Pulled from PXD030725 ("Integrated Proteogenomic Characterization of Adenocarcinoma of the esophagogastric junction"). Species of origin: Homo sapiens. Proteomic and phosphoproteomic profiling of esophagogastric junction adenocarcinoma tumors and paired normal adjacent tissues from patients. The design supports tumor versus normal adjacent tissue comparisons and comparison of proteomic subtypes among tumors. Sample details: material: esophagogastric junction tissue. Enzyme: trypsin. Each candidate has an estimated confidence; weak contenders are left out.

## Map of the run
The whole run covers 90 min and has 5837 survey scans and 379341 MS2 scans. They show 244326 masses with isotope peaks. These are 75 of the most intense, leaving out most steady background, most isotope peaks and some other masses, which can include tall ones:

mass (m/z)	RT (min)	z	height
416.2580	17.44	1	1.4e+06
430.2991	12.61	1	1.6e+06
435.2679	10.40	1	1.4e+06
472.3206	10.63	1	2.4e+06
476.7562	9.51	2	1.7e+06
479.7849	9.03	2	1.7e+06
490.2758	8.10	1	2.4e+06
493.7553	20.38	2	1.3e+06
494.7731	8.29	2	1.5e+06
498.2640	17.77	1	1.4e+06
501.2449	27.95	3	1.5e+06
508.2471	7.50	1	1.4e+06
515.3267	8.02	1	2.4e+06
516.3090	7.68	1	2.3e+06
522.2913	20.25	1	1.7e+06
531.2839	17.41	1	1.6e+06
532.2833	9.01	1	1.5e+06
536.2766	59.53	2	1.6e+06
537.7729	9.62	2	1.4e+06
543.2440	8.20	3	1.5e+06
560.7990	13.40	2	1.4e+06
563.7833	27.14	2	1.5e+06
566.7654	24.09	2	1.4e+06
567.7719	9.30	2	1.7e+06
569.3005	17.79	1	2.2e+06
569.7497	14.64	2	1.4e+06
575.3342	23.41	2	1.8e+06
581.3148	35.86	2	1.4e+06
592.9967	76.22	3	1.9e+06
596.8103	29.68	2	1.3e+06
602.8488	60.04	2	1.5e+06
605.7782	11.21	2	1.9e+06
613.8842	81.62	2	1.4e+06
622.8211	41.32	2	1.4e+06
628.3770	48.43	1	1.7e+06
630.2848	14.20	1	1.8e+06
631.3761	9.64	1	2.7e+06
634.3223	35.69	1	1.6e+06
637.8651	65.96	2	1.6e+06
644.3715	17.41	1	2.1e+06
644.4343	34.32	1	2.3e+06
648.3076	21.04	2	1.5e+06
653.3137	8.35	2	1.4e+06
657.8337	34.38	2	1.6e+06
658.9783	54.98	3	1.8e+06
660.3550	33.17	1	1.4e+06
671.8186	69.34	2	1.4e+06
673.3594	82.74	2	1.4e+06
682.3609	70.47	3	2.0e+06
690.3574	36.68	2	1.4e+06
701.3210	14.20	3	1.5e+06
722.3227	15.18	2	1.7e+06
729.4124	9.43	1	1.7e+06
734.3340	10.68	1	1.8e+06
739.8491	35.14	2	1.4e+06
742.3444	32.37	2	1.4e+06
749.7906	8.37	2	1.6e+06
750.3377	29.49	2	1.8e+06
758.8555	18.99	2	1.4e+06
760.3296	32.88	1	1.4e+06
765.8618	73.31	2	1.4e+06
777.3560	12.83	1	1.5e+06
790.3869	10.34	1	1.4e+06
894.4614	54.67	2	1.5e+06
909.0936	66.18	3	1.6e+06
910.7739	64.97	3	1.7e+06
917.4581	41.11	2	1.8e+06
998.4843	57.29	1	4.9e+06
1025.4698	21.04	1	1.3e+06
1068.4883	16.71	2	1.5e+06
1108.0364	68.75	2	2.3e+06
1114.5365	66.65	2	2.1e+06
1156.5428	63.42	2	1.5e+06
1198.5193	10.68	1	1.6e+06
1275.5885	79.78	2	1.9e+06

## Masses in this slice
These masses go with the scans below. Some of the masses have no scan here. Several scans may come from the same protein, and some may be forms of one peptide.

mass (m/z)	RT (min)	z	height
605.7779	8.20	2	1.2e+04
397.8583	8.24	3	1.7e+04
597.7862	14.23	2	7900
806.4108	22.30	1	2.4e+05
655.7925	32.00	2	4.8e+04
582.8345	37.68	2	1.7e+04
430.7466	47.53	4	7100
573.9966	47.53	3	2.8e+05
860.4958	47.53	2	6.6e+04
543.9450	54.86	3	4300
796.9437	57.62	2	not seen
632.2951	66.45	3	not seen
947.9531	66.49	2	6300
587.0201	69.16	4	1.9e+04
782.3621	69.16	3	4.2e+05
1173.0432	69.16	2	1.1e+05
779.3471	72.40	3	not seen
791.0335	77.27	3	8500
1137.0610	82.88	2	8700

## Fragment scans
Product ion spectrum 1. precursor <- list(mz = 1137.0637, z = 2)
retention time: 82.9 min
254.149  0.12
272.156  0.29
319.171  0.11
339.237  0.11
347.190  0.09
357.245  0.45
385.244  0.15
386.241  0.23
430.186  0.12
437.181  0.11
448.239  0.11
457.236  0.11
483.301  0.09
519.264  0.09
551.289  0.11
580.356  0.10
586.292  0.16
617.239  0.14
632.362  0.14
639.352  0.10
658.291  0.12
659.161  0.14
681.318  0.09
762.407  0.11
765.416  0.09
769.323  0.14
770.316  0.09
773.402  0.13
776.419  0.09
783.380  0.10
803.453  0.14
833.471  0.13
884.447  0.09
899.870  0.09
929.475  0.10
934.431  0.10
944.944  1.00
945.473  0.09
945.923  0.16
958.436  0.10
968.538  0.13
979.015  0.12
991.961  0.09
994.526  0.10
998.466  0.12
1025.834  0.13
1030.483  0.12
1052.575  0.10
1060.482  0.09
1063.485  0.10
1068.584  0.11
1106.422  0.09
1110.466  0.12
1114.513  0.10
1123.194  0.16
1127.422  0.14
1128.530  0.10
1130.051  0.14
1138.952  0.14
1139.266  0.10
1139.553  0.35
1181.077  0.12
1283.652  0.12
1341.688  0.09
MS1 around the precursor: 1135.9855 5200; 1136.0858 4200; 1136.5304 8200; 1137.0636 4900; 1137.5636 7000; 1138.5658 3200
What it could be:
- LTGIPAGYC[Carbamidomethyl]FVEFADLATAEK (prob. 90%)
From: tRNA selenocysteine 1-associated protein 1 (TRNAU1AP, Q9NX07)
Peaks accounted for:
944.944 → y(17)²⁺
272.156 → b(3)
385.244 → b(4)
632.362 → y(6)
254.149 → b(3)-H2O
448.239 → y(4)
1128.530 → precursor-NH3²⁺
347.190 → y(3)

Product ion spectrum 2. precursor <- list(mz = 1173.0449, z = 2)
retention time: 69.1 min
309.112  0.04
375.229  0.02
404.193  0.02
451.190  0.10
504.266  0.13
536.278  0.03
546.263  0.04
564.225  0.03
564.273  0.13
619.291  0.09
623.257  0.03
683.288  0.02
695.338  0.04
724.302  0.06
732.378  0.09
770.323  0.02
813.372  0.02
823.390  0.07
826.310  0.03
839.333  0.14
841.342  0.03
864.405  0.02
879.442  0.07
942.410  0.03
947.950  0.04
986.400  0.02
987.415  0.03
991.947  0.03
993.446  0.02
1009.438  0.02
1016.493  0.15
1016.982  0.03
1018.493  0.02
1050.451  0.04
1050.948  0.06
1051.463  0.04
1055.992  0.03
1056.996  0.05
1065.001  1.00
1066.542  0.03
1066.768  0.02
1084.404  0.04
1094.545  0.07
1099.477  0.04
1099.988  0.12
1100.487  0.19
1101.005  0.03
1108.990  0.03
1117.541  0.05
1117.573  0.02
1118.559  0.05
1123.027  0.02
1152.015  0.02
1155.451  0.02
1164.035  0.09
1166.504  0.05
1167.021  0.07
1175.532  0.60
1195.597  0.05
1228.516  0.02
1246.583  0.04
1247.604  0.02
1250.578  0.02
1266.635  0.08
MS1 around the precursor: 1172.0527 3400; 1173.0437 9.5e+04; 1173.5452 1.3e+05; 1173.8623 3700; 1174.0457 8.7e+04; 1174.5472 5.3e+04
What it could be:
- TDPHLC[Carbamidomethyl]DFLETHFLDEEVK (prob. 99%)
From: Ferritin light chain (FTL, P02792)
Peaks accounted for:
1065.001 → y(17)²⁺
1100.487 → b(18)²⁺+i
1016.493 → y(8)
839.333 → b(7)
564.273 → b(5)
504.266 → y(4)
1099.988 → b(18)²⁺
451.190 → b(4)
1164.035 → precursor-H2O²⁺
619.291 → y(5)
732.378 → y(6)
879.442 → y(7)
724.302 → b(6)
1050.948 → b(17)²⁺+i
1117.541 → y(9)
947.950 → y(15)²⁺
1099.477 → b(9)
546.263 → b(5)-H2O
1246.583 → y(10)
1050.451 → b(17)²⁺
623.257 → int PHLC[Carbamidomethyl]D
536.278 → a(5)
1055.992 → y(17)-H2O²⁺
770.323 → int PHLC[Carbamidomethyl]DF
986.400 → b(8)
1228.516 → b(10)
375.229 → y(3)

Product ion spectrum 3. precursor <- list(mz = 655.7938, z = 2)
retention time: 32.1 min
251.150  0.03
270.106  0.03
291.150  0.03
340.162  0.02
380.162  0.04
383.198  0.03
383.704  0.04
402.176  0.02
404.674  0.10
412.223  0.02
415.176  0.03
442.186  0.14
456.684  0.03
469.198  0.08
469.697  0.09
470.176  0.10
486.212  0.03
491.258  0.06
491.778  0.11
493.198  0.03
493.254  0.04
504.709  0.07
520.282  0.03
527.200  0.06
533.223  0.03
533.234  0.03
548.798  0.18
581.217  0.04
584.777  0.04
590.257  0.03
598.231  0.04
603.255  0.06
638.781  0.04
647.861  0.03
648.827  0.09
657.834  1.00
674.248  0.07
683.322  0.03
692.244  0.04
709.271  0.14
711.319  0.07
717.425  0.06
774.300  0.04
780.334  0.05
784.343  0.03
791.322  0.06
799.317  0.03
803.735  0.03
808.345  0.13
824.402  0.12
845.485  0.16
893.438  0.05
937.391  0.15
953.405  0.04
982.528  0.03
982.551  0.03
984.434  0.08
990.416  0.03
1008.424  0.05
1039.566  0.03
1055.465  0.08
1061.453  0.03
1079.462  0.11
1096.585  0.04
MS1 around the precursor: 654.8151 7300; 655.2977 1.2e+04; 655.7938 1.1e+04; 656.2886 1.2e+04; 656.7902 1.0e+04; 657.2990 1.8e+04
What it could be:
- QNYSTDVEAAVN (prob. 99%)
From: Ferritin light chain (FTL, P02792)
Peaks accounted for:
937.391 → b(8)
709.271 → b(6)
808.345 → b(7)
1079.462 → b(10)
791.322 → b(7)-NH3
1008.424 → b(9)
692.244 → b(6)-NH3
493.198 → b(4)
1061.453 → b(10)-H2O
990.416 → b(9)-H2O
486.212 → y(5)-NH3

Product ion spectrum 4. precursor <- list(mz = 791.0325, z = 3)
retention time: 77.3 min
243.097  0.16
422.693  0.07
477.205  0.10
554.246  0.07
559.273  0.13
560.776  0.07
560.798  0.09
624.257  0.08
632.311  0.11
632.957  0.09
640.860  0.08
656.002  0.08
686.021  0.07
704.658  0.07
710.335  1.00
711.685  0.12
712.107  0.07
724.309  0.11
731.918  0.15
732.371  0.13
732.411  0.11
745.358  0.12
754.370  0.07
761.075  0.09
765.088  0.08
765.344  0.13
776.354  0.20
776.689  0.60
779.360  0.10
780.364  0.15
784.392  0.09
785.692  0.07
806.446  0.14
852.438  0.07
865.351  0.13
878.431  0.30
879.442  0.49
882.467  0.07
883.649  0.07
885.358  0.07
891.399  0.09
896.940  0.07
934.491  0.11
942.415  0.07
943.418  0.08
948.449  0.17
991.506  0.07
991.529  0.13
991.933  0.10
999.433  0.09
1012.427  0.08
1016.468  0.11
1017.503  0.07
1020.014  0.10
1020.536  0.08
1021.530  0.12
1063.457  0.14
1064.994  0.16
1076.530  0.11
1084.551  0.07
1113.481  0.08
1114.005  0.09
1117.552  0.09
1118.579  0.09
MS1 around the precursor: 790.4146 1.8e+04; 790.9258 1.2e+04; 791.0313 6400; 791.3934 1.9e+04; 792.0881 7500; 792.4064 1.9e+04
Against scan 2, the neutral mass is about 26.00 Da heavier. The peaks in common include scan 2's y(6), y(7), y(9) and y(17)²⁺. Moved by the same mass, divided by the ion's charge: scan 2's b(7) to 865.351, b(17)²⁺ to 1063.457.
What it could be:
- [Delta:H(2)C(2)]-TDPHLC[Carbamidomethyl]DFLETHFLDEEVK (prob. 80%)
- another sequence or form (prob. 20%)
From: Ferritin light chain (FTL, P02792), if the peptide is right
Peaks accounted for:
710.335 → y(17)³⁺
879.442 → y(7)
243.097 → b(2)
1064.994 → y(17)²⁺
1063.457 → b(17)²⁺
865.351 → b(7)
732.371 → y(6)
559.273 → y(9)²⁺
745.358 → y(12)-NH3²⁺
1016.468 → y(16)²⁺
477.205 → b(4)
891.399 → y(14)²⁺
1117.552 → y(9)
1114.005 → y(18)-NH3²⁺
1012.427 → b(8)
554.246 → b(9)-H2O²⁺

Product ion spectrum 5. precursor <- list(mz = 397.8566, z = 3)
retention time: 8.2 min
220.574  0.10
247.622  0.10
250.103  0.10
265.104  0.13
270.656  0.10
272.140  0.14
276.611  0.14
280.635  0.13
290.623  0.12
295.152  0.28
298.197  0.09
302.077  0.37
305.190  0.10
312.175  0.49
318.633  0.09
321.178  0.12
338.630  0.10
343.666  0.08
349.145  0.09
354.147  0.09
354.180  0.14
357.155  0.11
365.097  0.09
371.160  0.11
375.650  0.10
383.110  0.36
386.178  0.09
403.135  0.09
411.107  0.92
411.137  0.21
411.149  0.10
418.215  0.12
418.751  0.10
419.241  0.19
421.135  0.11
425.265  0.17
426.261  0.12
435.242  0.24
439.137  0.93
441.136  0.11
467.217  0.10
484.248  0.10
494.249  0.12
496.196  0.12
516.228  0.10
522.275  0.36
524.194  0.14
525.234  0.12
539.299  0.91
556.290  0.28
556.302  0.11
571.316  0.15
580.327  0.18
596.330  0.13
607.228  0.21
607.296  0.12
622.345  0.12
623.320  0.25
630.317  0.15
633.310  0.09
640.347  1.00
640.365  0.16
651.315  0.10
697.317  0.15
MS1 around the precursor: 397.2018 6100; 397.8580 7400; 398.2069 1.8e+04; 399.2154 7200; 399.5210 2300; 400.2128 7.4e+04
What it could be:
- M[Oxidation]GD[Dehydrated]HLTNLHR (prob. 90%)
From: Ferritin light chain (FTL, P02792)
Peaks accounted for:
640.347 → y(5)
439.137 → b(4)
539.299 → y(4)
312.175 → y(2)
302.077 → b(3)
522.275 → y(4)-NH3
295.152 → y(2)-NH3
623.320 → y(5)-NH3
276.611 → b(5)²⁺
494.249 → y(8)²⁺

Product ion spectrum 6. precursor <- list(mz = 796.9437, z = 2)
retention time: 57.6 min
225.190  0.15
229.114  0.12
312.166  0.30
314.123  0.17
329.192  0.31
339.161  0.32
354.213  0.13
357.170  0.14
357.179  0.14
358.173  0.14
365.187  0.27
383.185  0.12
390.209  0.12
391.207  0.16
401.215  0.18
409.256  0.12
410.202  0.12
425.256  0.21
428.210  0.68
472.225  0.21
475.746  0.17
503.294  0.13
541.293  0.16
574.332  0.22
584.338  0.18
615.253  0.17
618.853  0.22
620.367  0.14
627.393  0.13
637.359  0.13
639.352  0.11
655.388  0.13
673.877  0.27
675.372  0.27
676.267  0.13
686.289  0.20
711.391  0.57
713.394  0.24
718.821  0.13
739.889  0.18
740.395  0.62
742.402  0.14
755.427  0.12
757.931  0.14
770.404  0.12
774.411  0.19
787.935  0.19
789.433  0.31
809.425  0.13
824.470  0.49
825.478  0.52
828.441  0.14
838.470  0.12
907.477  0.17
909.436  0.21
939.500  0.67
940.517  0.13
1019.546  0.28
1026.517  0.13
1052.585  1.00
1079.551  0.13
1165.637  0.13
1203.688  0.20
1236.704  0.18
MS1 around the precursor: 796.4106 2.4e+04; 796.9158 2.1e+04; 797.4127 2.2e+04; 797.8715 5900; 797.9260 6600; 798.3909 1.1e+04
What it could be:
- LN[Deamidated]QALLDLHALGSAR (prob. 80%)
- LNQ[Deamidated]ALLDLHALGSAR (prob. 20%)
The site of the modification is ambiguous.
From: Ferritin light chain (FTL, P02792)
Peaks accounted for under the best match:
1052.585 → y(10)
428.210 → b(4)
939.500 → y(9)
740.395 → y(14)²⁺
711.391 → y(7)
825.478 → y(8)+i
824.470 → y(8)
339.161 → b(3)-H2O
1019.546 → b(9)
673.877 → y(13)-H2O²⁺
574.332 → y(6)
618.853 → y(12)²⁺
1203.688 → b(11)
787.935 → precursor-H2O²⁺
1236.704 → y(12)
541.293 → b(5)
357.179 → b(3)
637.359 → b(6)-NH3
503.294 → y(5)
229.114 → b(2)
390.209 → y(4)
410.202 → b(4)-H2O

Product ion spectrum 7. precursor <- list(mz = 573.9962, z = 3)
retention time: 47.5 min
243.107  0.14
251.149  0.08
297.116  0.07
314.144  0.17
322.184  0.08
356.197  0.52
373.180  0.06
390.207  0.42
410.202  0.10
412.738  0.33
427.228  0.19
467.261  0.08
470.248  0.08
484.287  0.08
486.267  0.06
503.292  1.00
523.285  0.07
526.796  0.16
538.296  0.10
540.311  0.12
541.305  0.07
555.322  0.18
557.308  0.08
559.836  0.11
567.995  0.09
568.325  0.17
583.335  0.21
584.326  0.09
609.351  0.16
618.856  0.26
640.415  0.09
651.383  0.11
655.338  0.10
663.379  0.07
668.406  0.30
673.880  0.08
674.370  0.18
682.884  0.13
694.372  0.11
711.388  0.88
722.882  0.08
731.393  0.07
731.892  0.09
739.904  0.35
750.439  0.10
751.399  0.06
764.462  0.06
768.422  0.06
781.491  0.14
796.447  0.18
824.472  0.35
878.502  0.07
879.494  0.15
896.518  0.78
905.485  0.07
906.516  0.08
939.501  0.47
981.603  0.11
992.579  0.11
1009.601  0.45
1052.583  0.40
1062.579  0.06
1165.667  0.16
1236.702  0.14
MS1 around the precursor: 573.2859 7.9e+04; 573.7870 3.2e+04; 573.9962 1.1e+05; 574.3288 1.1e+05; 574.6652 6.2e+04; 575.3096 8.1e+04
What it could be:
- KLNQALLDLHALGSAR (prob. 99%)
From: Ferritin light chain (FTL, P02792)
Peaks accounted for:
503.292 → y(5)
711.388 → y(7)
896.518 → b(8)
356.197 → y(7)²⁺
939.501 → y(9)
1009.601 → b(9)
390.207 → y(4)
1052.583 → y(10)
824.472 → y(8)
739.904 → y(14)²⁺
412.738 → y(8)²⁺
668.406 → b(6)
618.856 → y(12)²⁺
583.335 → y(11)²⁺
427.228 → int LNQA
674.370 → y(13)-NH3²⁺
555.322 → b(5)
796.447 → y(15)²⁺
568.325 → precursor-NH3³⁺
314.144 → int NQA
609.351 → b(11)²⁺
526.796 → y(10)²⁺
1165.667 → y(11)
879.494 → b(8)-NH3
781.491 → b(7)
243.107 → int NQ
1236.702 → y(12)
682.884 → y(13)²⁺
992.579 → b(9)-NH3
651.383 → b(6)-NH3
981.603 → a(9)
538.296 → b(5)-NH3
567.995 → precursor-H2O³⁺
731.892 → y(14)-NH3²⁺+i
640.415 → a(6)
467.261 → b(4)-NH3
251.149 → int LH
673.880 → y(13)-H2O²⁺
557.308 → y(6)-NH3
484.287 → b(4)
470.248 → y(9)²⁺
322.184 → int LHA
878.502 → b(8)-H2O
731.393 → y(14)-NH3²⁺
373.180 → y(4)-NH3
764.462 → b(7)-NH3
486.267 → y(5)-NH3

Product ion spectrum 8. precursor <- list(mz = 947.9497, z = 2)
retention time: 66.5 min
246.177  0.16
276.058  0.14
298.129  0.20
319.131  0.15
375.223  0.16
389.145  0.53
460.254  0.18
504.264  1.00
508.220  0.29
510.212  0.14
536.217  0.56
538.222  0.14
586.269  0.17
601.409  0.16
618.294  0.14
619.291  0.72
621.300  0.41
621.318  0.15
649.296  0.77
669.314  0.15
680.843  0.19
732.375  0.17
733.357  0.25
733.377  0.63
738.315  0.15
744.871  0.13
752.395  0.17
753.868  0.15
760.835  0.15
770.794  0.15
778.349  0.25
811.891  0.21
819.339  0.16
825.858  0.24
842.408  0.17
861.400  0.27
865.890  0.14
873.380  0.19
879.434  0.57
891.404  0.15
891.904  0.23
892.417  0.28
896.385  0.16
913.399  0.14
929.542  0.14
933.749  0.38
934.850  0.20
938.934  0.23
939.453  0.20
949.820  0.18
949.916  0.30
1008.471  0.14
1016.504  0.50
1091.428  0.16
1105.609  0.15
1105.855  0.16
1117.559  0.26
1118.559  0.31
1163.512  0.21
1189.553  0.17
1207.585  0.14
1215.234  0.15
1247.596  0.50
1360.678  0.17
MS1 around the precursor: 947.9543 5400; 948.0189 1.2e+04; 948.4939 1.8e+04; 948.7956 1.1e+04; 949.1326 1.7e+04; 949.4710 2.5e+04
Against scan 2, the neutral mass is about 450.19 Da lighter. The peaks in common include that scan's y(3), y(4), y(5), y(6), y(7), y(8) and y(9). Moved by the same mass: that scan's b(7) to 389.145 (b(3) here), b(8) to 536.217 (b(4) here), b(9) to 649.296 (b(5) here).
What it could be:
- LC[Carbamidomethyl]DFLETHFLDEEVK (prob. 99%)
From: Ferritin light chain (FTL, P02792)
Peaks accounted for:
504.264 → y(4)
649.296 → b(5)
619.291 → y(5)
879.434 → y(7)
536.217 → b(4)
389.145 → b(3)
1016.504 → y(8)
621.300 → a(5)
1118.559 → y(9)+i
508.220 → a(4)
1117.559 → y(9)
778.349 → b(6)
891.904 → y(14)²⁺+i
938.934 → precursor-H2O²⁺
1163.512 → b(9)
732.375 → y(6)
375.223 → y(3)
246.177 → y(2)
891.404 → y(14)²⁺
753.868 → y(12)²⁺
760.835 → b(12)²⁺
865.890 → b(14)-H2O²⁺
744.871 → y(12)-H2O²⁺

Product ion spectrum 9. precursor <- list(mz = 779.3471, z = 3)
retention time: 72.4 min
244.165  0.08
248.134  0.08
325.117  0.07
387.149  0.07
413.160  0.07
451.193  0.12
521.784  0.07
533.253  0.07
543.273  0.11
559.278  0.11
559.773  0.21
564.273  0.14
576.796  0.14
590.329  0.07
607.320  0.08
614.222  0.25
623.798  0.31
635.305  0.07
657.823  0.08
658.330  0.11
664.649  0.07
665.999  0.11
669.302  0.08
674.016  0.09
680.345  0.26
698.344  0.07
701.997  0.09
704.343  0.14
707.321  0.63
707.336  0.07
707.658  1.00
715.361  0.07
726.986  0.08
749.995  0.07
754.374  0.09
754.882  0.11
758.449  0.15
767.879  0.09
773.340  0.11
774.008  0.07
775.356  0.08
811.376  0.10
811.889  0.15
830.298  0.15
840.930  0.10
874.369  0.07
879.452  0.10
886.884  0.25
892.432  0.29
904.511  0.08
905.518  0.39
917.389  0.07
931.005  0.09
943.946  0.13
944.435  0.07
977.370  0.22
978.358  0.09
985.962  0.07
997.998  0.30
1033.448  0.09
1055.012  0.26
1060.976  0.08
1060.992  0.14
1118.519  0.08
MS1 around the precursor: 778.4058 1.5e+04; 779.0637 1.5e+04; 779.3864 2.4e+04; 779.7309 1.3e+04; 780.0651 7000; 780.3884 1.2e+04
What it could be:
- TDPHLC[Trioxidation]DFLETHFLDEEVK (prob. 40%)
- another sequence or form (prob. 60%)
From: Ferritin light chain (FTL, P02792), if the peptide is right
Peaks accounted for:
707.658 → y(17)³⁺+i
707.321 → y(17)³⁺
623.798 → y(10)²⁺
680.345 → y(11)²⁺
886.884 → y(14)²⁺
614.222 → int PHLC[Trioxidation]D
977.370 → b(8)
830.298 → b(7)
564.273 → b(5)
451.193 → b(4)
559.278 → y(9)²⁺
773.340 → precursor-H2O³⁺
811.376 → y(13)²⁺
879.452 → y(7)
715.361 → y(6)-NH3

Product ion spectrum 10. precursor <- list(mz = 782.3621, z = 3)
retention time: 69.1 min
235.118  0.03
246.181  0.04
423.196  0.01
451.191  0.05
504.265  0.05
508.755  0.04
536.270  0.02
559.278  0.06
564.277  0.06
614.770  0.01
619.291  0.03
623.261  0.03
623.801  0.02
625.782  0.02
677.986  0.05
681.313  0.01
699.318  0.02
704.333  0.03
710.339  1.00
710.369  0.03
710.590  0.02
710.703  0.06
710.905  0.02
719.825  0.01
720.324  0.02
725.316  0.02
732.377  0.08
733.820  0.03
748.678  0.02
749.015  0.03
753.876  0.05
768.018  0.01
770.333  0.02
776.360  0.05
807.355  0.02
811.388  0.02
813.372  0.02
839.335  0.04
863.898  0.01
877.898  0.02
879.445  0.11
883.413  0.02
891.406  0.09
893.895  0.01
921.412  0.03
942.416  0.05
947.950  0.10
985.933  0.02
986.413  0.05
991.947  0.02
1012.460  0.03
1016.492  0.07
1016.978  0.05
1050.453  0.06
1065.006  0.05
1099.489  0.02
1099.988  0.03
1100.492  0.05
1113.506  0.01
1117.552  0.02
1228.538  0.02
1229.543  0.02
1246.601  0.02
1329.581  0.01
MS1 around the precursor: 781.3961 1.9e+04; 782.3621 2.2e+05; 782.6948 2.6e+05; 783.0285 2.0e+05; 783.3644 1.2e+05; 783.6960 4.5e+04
Same neutral mass as scan 2, in a different charge state and at about the same time. Shared peaks include that scan's y(4), y(5), y(6), y(7), y(9), y(10), y(15)²⁺ and y(17)²⁺.
What it could be:
- TDPHLC[Carbamidomethyl]DFLETHFLDEEVK (prob. 99%)
From: Ferritin light chain (FTL, P02792)
Peaks accounted for:
710.339 → y(17)³⁺
879.445 → y(7)
947.950 → y(15)²⁺
891.406 → y(14)²⁺
732.377 → y(6)
1050.453 → b(17)²⁺
559.278 → y(9)²⁺
564.277 → b(5)
504.265 → y(4)
451.191 → b(4)
677.986 → y(16)³⁺
986.413 → b(8)
1100.492 → b(18)²⁺+i
776.360 → precursor-H2O³⁺
1065.006 → y(17)²⁺
753.876 → y(12)²⁺
508.755 → y(8)²⁺
246.181 → y(2)
839.335 → b(7)
921.412 → b(15)²⁺
733.820 → b(12)²⁺
623.261 → int PHLC[Carbamidomethyl]D
235.118 → int PH
749.015 → y(18)³⁺+i
1099.988 → b(18)²⁺
619.291 → y(5)
807.355 → b(13)²⁺
1117.552 → y(9)
1229.543 → b(10)+i
770.333 → int PHLC[Carbamidomethyl]DF
1246.601 → y(10)
985.933 → b(16)²⁺
623.801 → y(10)²⁺
1228.538 → b(10)
748.678 → y(18)³⁺
811.388 → y(13)²⁺
1099.489 → b(9)
1113.506 → y(18)-H2O²⁺
1329.581 → b(11)
863.898 → b(14)²⁺
423.196 → a(4)
614.770 → b(10)²⁺

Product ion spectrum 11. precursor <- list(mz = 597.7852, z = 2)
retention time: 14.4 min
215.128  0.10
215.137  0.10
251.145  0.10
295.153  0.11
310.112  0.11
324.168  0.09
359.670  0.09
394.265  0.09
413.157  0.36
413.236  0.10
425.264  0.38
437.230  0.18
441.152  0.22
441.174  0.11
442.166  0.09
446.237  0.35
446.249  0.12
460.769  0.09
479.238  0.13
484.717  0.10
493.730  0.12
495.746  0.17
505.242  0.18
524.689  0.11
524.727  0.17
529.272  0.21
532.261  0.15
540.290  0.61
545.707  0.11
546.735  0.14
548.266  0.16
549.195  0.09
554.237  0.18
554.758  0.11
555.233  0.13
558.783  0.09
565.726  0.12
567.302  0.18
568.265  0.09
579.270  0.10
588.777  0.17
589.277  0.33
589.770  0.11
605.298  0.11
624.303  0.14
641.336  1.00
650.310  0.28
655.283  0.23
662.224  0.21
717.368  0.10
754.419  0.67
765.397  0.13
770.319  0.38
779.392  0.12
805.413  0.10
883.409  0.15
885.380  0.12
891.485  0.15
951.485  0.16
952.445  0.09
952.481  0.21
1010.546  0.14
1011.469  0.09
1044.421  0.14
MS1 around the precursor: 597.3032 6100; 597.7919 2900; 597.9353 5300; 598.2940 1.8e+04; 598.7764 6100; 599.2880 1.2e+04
What it could be:
- MGDHLTN[Deamidated]LHR (prob. 99%)
From: Ferritin light chain (FTL, P02792)
Peaks accounted for:
641.336 → y(5)
754.419 → y(6)
540.290 → y(4)
770.319 → b(7)
425.264 → y(3)
589.277 → precursor-NH3²⁺
655.283 → b(6)
441.152 → b(4)
554.237 → b(5)
437.230 → y(7)-H2O²⁺
588.777 → precursor-H2O²⁺
532.261 → y(9)²⁺
891.485 → y(7)
883.409 → b(8)
624.303 → y(5)-NH3
446.249 → y(7)²⁺
310.112 → int GDH
295.153 → y(2)-NH3
215.137 → int LT

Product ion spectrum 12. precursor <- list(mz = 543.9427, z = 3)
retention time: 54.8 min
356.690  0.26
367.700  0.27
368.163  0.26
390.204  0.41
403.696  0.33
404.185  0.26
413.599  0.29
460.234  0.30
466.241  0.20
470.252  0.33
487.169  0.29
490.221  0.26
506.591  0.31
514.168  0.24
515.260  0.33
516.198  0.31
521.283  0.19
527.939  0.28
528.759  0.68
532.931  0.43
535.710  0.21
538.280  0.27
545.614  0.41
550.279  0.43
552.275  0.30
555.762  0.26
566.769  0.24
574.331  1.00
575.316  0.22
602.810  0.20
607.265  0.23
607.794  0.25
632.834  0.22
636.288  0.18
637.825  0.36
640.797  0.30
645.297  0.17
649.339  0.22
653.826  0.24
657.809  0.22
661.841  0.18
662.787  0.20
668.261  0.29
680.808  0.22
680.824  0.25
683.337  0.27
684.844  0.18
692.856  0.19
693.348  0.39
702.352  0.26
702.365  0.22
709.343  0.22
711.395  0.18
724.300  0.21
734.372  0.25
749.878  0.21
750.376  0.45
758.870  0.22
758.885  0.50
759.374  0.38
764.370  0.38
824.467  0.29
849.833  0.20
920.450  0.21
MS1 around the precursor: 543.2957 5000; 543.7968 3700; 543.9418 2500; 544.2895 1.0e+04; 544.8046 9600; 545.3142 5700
Relative to scan 7, this peptide measures about 90.16 Da lighter. Recurring here: scan 7's y(4), y(7) and y(8).
What it could be:
- LNQALLDLHALGSAR and a calcium ion in place of two protons (+37.947 Da), position not fixed by the fragments (prob. 90%)
From: Ferritin light chain (FTL, P02792)
Peaks accounted for:
574.331 → y(6)
528.759 → b(9)²⁺
758.885 → y(14)²⁺
750.376 → y(14)-NH3²⁺
390.204 → y(4)
693.348 → y(13)-NH3²⁺
637.825 → y(12)²⁺
824.467 → y(8)
538.280 → precursor-NH3³⁺
555.762 → b(10)-NH3²⁺
649.339 → b(12)²⁺
749.878 → y(14)-H2O²⁺
692.856 → b(13)²⁺
711.395 → y(7)

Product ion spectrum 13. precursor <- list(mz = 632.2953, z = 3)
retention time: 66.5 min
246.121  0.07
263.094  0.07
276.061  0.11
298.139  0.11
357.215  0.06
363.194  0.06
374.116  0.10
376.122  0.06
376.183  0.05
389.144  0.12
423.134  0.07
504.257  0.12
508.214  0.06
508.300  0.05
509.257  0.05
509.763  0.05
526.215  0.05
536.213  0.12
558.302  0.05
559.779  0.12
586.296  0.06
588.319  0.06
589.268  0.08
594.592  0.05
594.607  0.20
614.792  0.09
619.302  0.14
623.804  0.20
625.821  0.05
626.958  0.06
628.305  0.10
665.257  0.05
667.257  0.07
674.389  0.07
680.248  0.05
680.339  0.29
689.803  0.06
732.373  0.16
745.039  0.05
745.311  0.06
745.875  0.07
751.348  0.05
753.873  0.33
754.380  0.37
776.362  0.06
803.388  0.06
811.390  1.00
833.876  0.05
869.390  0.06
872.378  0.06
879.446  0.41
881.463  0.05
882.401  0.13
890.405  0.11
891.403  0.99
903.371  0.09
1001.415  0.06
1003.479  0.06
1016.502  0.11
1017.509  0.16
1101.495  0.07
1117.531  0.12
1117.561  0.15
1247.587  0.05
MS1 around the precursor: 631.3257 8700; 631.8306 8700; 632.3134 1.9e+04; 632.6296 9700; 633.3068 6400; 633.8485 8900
Same neutral mass as scan 8, in a different charge state and at about the same time. Recurring here: scan 8's y(4), y(5), y(6), y(7), y(8), y(9), y(12)²⁺ and y(14)²⁺.
What it could be:
- LC[Carbamidomethyl]DFLETHFLDEEVK (prob. 99%)
From: Ferritin light chain (FTL, P02792)
Peaks accounted for:
811.390 → y(13)²⁺
891.403 → y(14)²⁺
879.446 → y(7)
754.380 → y(12)²⁺+i
753.873 → y(12)²⁺
680.339 → y(11)²⁺
594.607 → y(14)³⁺
623.804 → y(10)²⁺
732.373 → y(6)
1117.561 → y(9)
619.302 → y(5)
882.401 → y(14)-H2O²⁺
389.144 → b(3)
504.257 → y(4)
536.213 → b(4)
1016.502 → y(8)
374.116 → int DEE
614.792 → y(10)-H2O²⁺
423.134 → int C[Carbamidomethyl]DF
357.215 → y(3)-H2O
376.183 → int DFL

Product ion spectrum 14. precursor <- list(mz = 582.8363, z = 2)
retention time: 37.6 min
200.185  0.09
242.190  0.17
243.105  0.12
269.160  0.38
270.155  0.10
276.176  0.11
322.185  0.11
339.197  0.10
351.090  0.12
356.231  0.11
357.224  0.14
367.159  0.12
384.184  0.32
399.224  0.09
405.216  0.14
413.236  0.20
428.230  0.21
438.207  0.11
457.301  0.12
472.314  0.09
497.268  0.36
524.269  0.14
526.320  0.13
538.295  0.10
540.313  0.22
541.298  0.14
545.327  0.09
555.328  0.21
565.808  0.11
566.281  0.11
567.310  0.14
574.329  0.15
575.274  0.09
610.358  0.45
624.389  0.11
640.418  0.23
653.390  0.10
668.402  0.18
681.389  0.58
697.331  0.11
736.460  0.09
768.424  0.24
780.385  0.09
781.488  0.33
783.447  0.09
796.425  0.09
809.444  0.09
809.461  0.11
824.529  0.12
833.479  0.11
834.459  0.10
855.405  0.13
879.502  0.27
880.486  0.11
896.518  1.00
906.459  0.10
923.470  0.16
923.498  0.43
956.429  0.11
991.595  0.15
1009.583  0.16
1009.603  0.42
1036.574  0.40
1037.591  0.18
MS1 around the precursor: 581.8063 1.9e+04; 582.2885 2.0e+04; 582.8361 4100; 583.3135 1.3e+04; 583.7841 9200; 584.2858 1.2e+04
Against scan 7, the neutral mass is about 555.31 Da lighter. Recurring here: that scan's b(5), b(6), b(7), b(8) and b(9). Moved by the same mass: that scan's y(8) to 269.160 (y(2) here), y(9) to 384.184 (y(3) here), y(10) to 497.268 (y(4) here), y(11) to 610.358 (y(5) here), y(12) to 681.389 (y(6) here).
What it could be:
- KLNQALLDLH (prob. 99%)
From: Ferritin light chain (FTL, P02792)
Peaks accounted for:
896.518 → b(8)
681.389 → y(6)
610.358 → y(5)
923.498 → y(8)
1009.603 → b(9)
1036.574 → y(9)
269.160 → y(2)
497.268 → y(4)
781.488 → b(7)
384.184 → y(3)
879.502 → b(8)-NH3
555.328 → b(5)
413.236 → int ALLD
668.402 → b(6)
242.190 → b(2)
574.329 → precursor-NH3²⁺
991.595 → b(9)-H2O
356.231 → b(3)
339.197 → b(3)-NH3
538.295 → b(5)-NH3
906.459 → y(8)-NH3
809.444 → y(7)

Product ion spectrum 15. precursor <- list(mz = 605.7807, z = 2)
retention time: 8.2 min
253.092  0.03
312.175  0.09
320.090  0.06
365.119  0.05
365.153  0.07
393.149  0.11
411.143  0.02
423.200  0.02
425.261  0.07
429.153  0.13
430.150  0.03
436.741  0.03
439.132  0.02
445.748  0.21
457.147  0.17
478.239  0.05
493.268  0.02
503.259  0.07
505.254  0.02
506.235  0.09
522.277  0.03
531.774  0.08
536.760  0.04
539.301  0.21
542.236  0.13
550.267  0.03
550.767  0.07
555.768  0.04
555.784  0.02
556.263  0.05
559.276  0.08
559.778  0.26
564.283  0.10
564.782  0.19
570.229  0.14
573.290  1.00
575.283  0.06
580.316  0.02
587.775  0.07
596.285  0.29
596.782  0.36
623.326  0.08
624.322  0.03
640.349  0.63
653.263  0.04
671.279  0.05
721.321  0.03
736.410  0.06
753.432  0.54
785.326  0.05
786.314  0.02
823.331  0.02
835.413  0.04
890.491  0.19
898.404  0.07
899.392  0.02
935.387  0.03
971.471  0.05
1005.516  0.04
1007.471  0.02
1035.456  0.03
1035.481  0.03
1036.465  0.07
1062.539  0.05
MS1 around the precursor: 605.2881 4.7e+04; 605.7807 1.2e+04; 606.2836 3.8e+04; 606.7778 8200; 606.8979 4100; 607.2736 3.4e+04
What it could be:
- M[Oxidation]GDHLTNLHR at M+1 (prob. 90%)
From: Ferritin light chain (FTL, P02792)
Peaks accounted for:
573.290 → precursor-CH4SO²⁺
640.349 → y(5)
753.432 → y(6)
596.782 → precursor-NH3²⁺
596.285 → precursor-H2O²⁺
539.301 → y(4)
445.748 → y(7)²⁺
890.491 → y(7)
457.147 → b(4)
570.229 → b(5)
429.153 → a(4)
542.236 → a(5)
393.149 → b(4)-CH4SO
506.235 → b(5)-CH4SO
312.175 → y(2)
623.326 → y(5)-NH3
531.774 → y(9)²⁺
898.404 → b(8)
425.261 → y(3)
1036.465 → b(9)+i
503.259 → y(8)²⁺
320.090 → b(3)
736.410 → y(6)-NH3
671.279 → b(6)
1062.539 → y(9)
785.326 → b(7)
653.263 → b(6)-H2O
1005.516 → y(8)
436.741 → y(7)-H2O²⁺
721.321 → b(7)-CH4SO
1035.456 → b(9)
522.277 → y(4)-NH3
253.092 → int DH
439.132 → b(4)-H2O
1007.471 → a(9)
423.200 → int GDHL

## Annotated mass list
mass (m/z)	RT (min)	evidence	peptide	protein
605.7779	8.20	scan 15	M[Oxidation]GDHLTNLHR at M+1	FTL
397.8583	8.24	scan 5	M[Oxidation]GD[Dehydrated]HLTNLHR	FTL
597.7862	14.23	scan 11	MGDHLTN[Deamidated]LHR	FTL
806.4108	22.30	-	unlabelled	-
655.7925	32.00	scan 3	QNYSTDVEAAVN	FTL
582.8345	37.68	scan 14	KLNQALLDLH	FTL
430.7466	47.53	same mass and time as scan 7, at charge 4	KLNQALLDLHALGSAR	FTL
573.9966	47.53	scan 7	KLNQALLDLHALGSAR	FTL
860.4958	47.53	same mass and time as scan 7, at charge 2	KLNQALLDLHALGSAR	FTL
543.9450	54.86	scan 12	LNQALLDLHALGSAR with a calcium ion in place of two protons (+37.947 Da) (unlocalised)	FTL
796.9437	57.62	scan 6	LN[Deamidated]QALLDLHALGSAR (site uncertain)	FTL
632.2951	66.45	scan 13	LC[Carbamidomethyl]DFLETHFLDEEVK	FTL
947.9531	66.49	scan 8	LC[Carbamidomethyl]DFLETHFLDEEVK	FTL
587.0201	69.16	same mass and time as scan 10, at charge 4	TDPHLC[Carbamidomethyl]DFLETHFLDEEVK	FTL
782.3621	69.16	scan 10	TDPHLC[Carbamidomethyl]DFLETHFLDEEVK	FTL
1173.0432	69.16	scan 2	TDPHLC[Carbamidomethyl]DFLETHFLDEEVK	FTL
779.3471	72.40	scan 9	TDPHLC[Trioxidation]DFLETHFLDEEVK (only a guess)	FTL, if the peptide is right
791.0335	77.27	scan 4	[Delta:H(2)C(2)]-TDPHLC[Carbamidomethyl]DFLETHFLDEEVK (uncertain)	FTL, if the peptide is right
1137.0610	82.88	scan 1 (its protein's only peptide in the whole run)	LTGIPAGYC[Carbamidomethyl]FVEFADLATAEK	TRNAU1AP (rests on one peptide)

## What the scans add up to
- Scans 2, 3, 5, 6, 7, 8, 10, 11, 12, 13, 14 and 15: 7 peptides of Ferritin light chain (FTL, P02792). These scans cover residues 7-18, 106-140 and 145-154 of its 175 residues. Scans 4 and 9 may belong here too.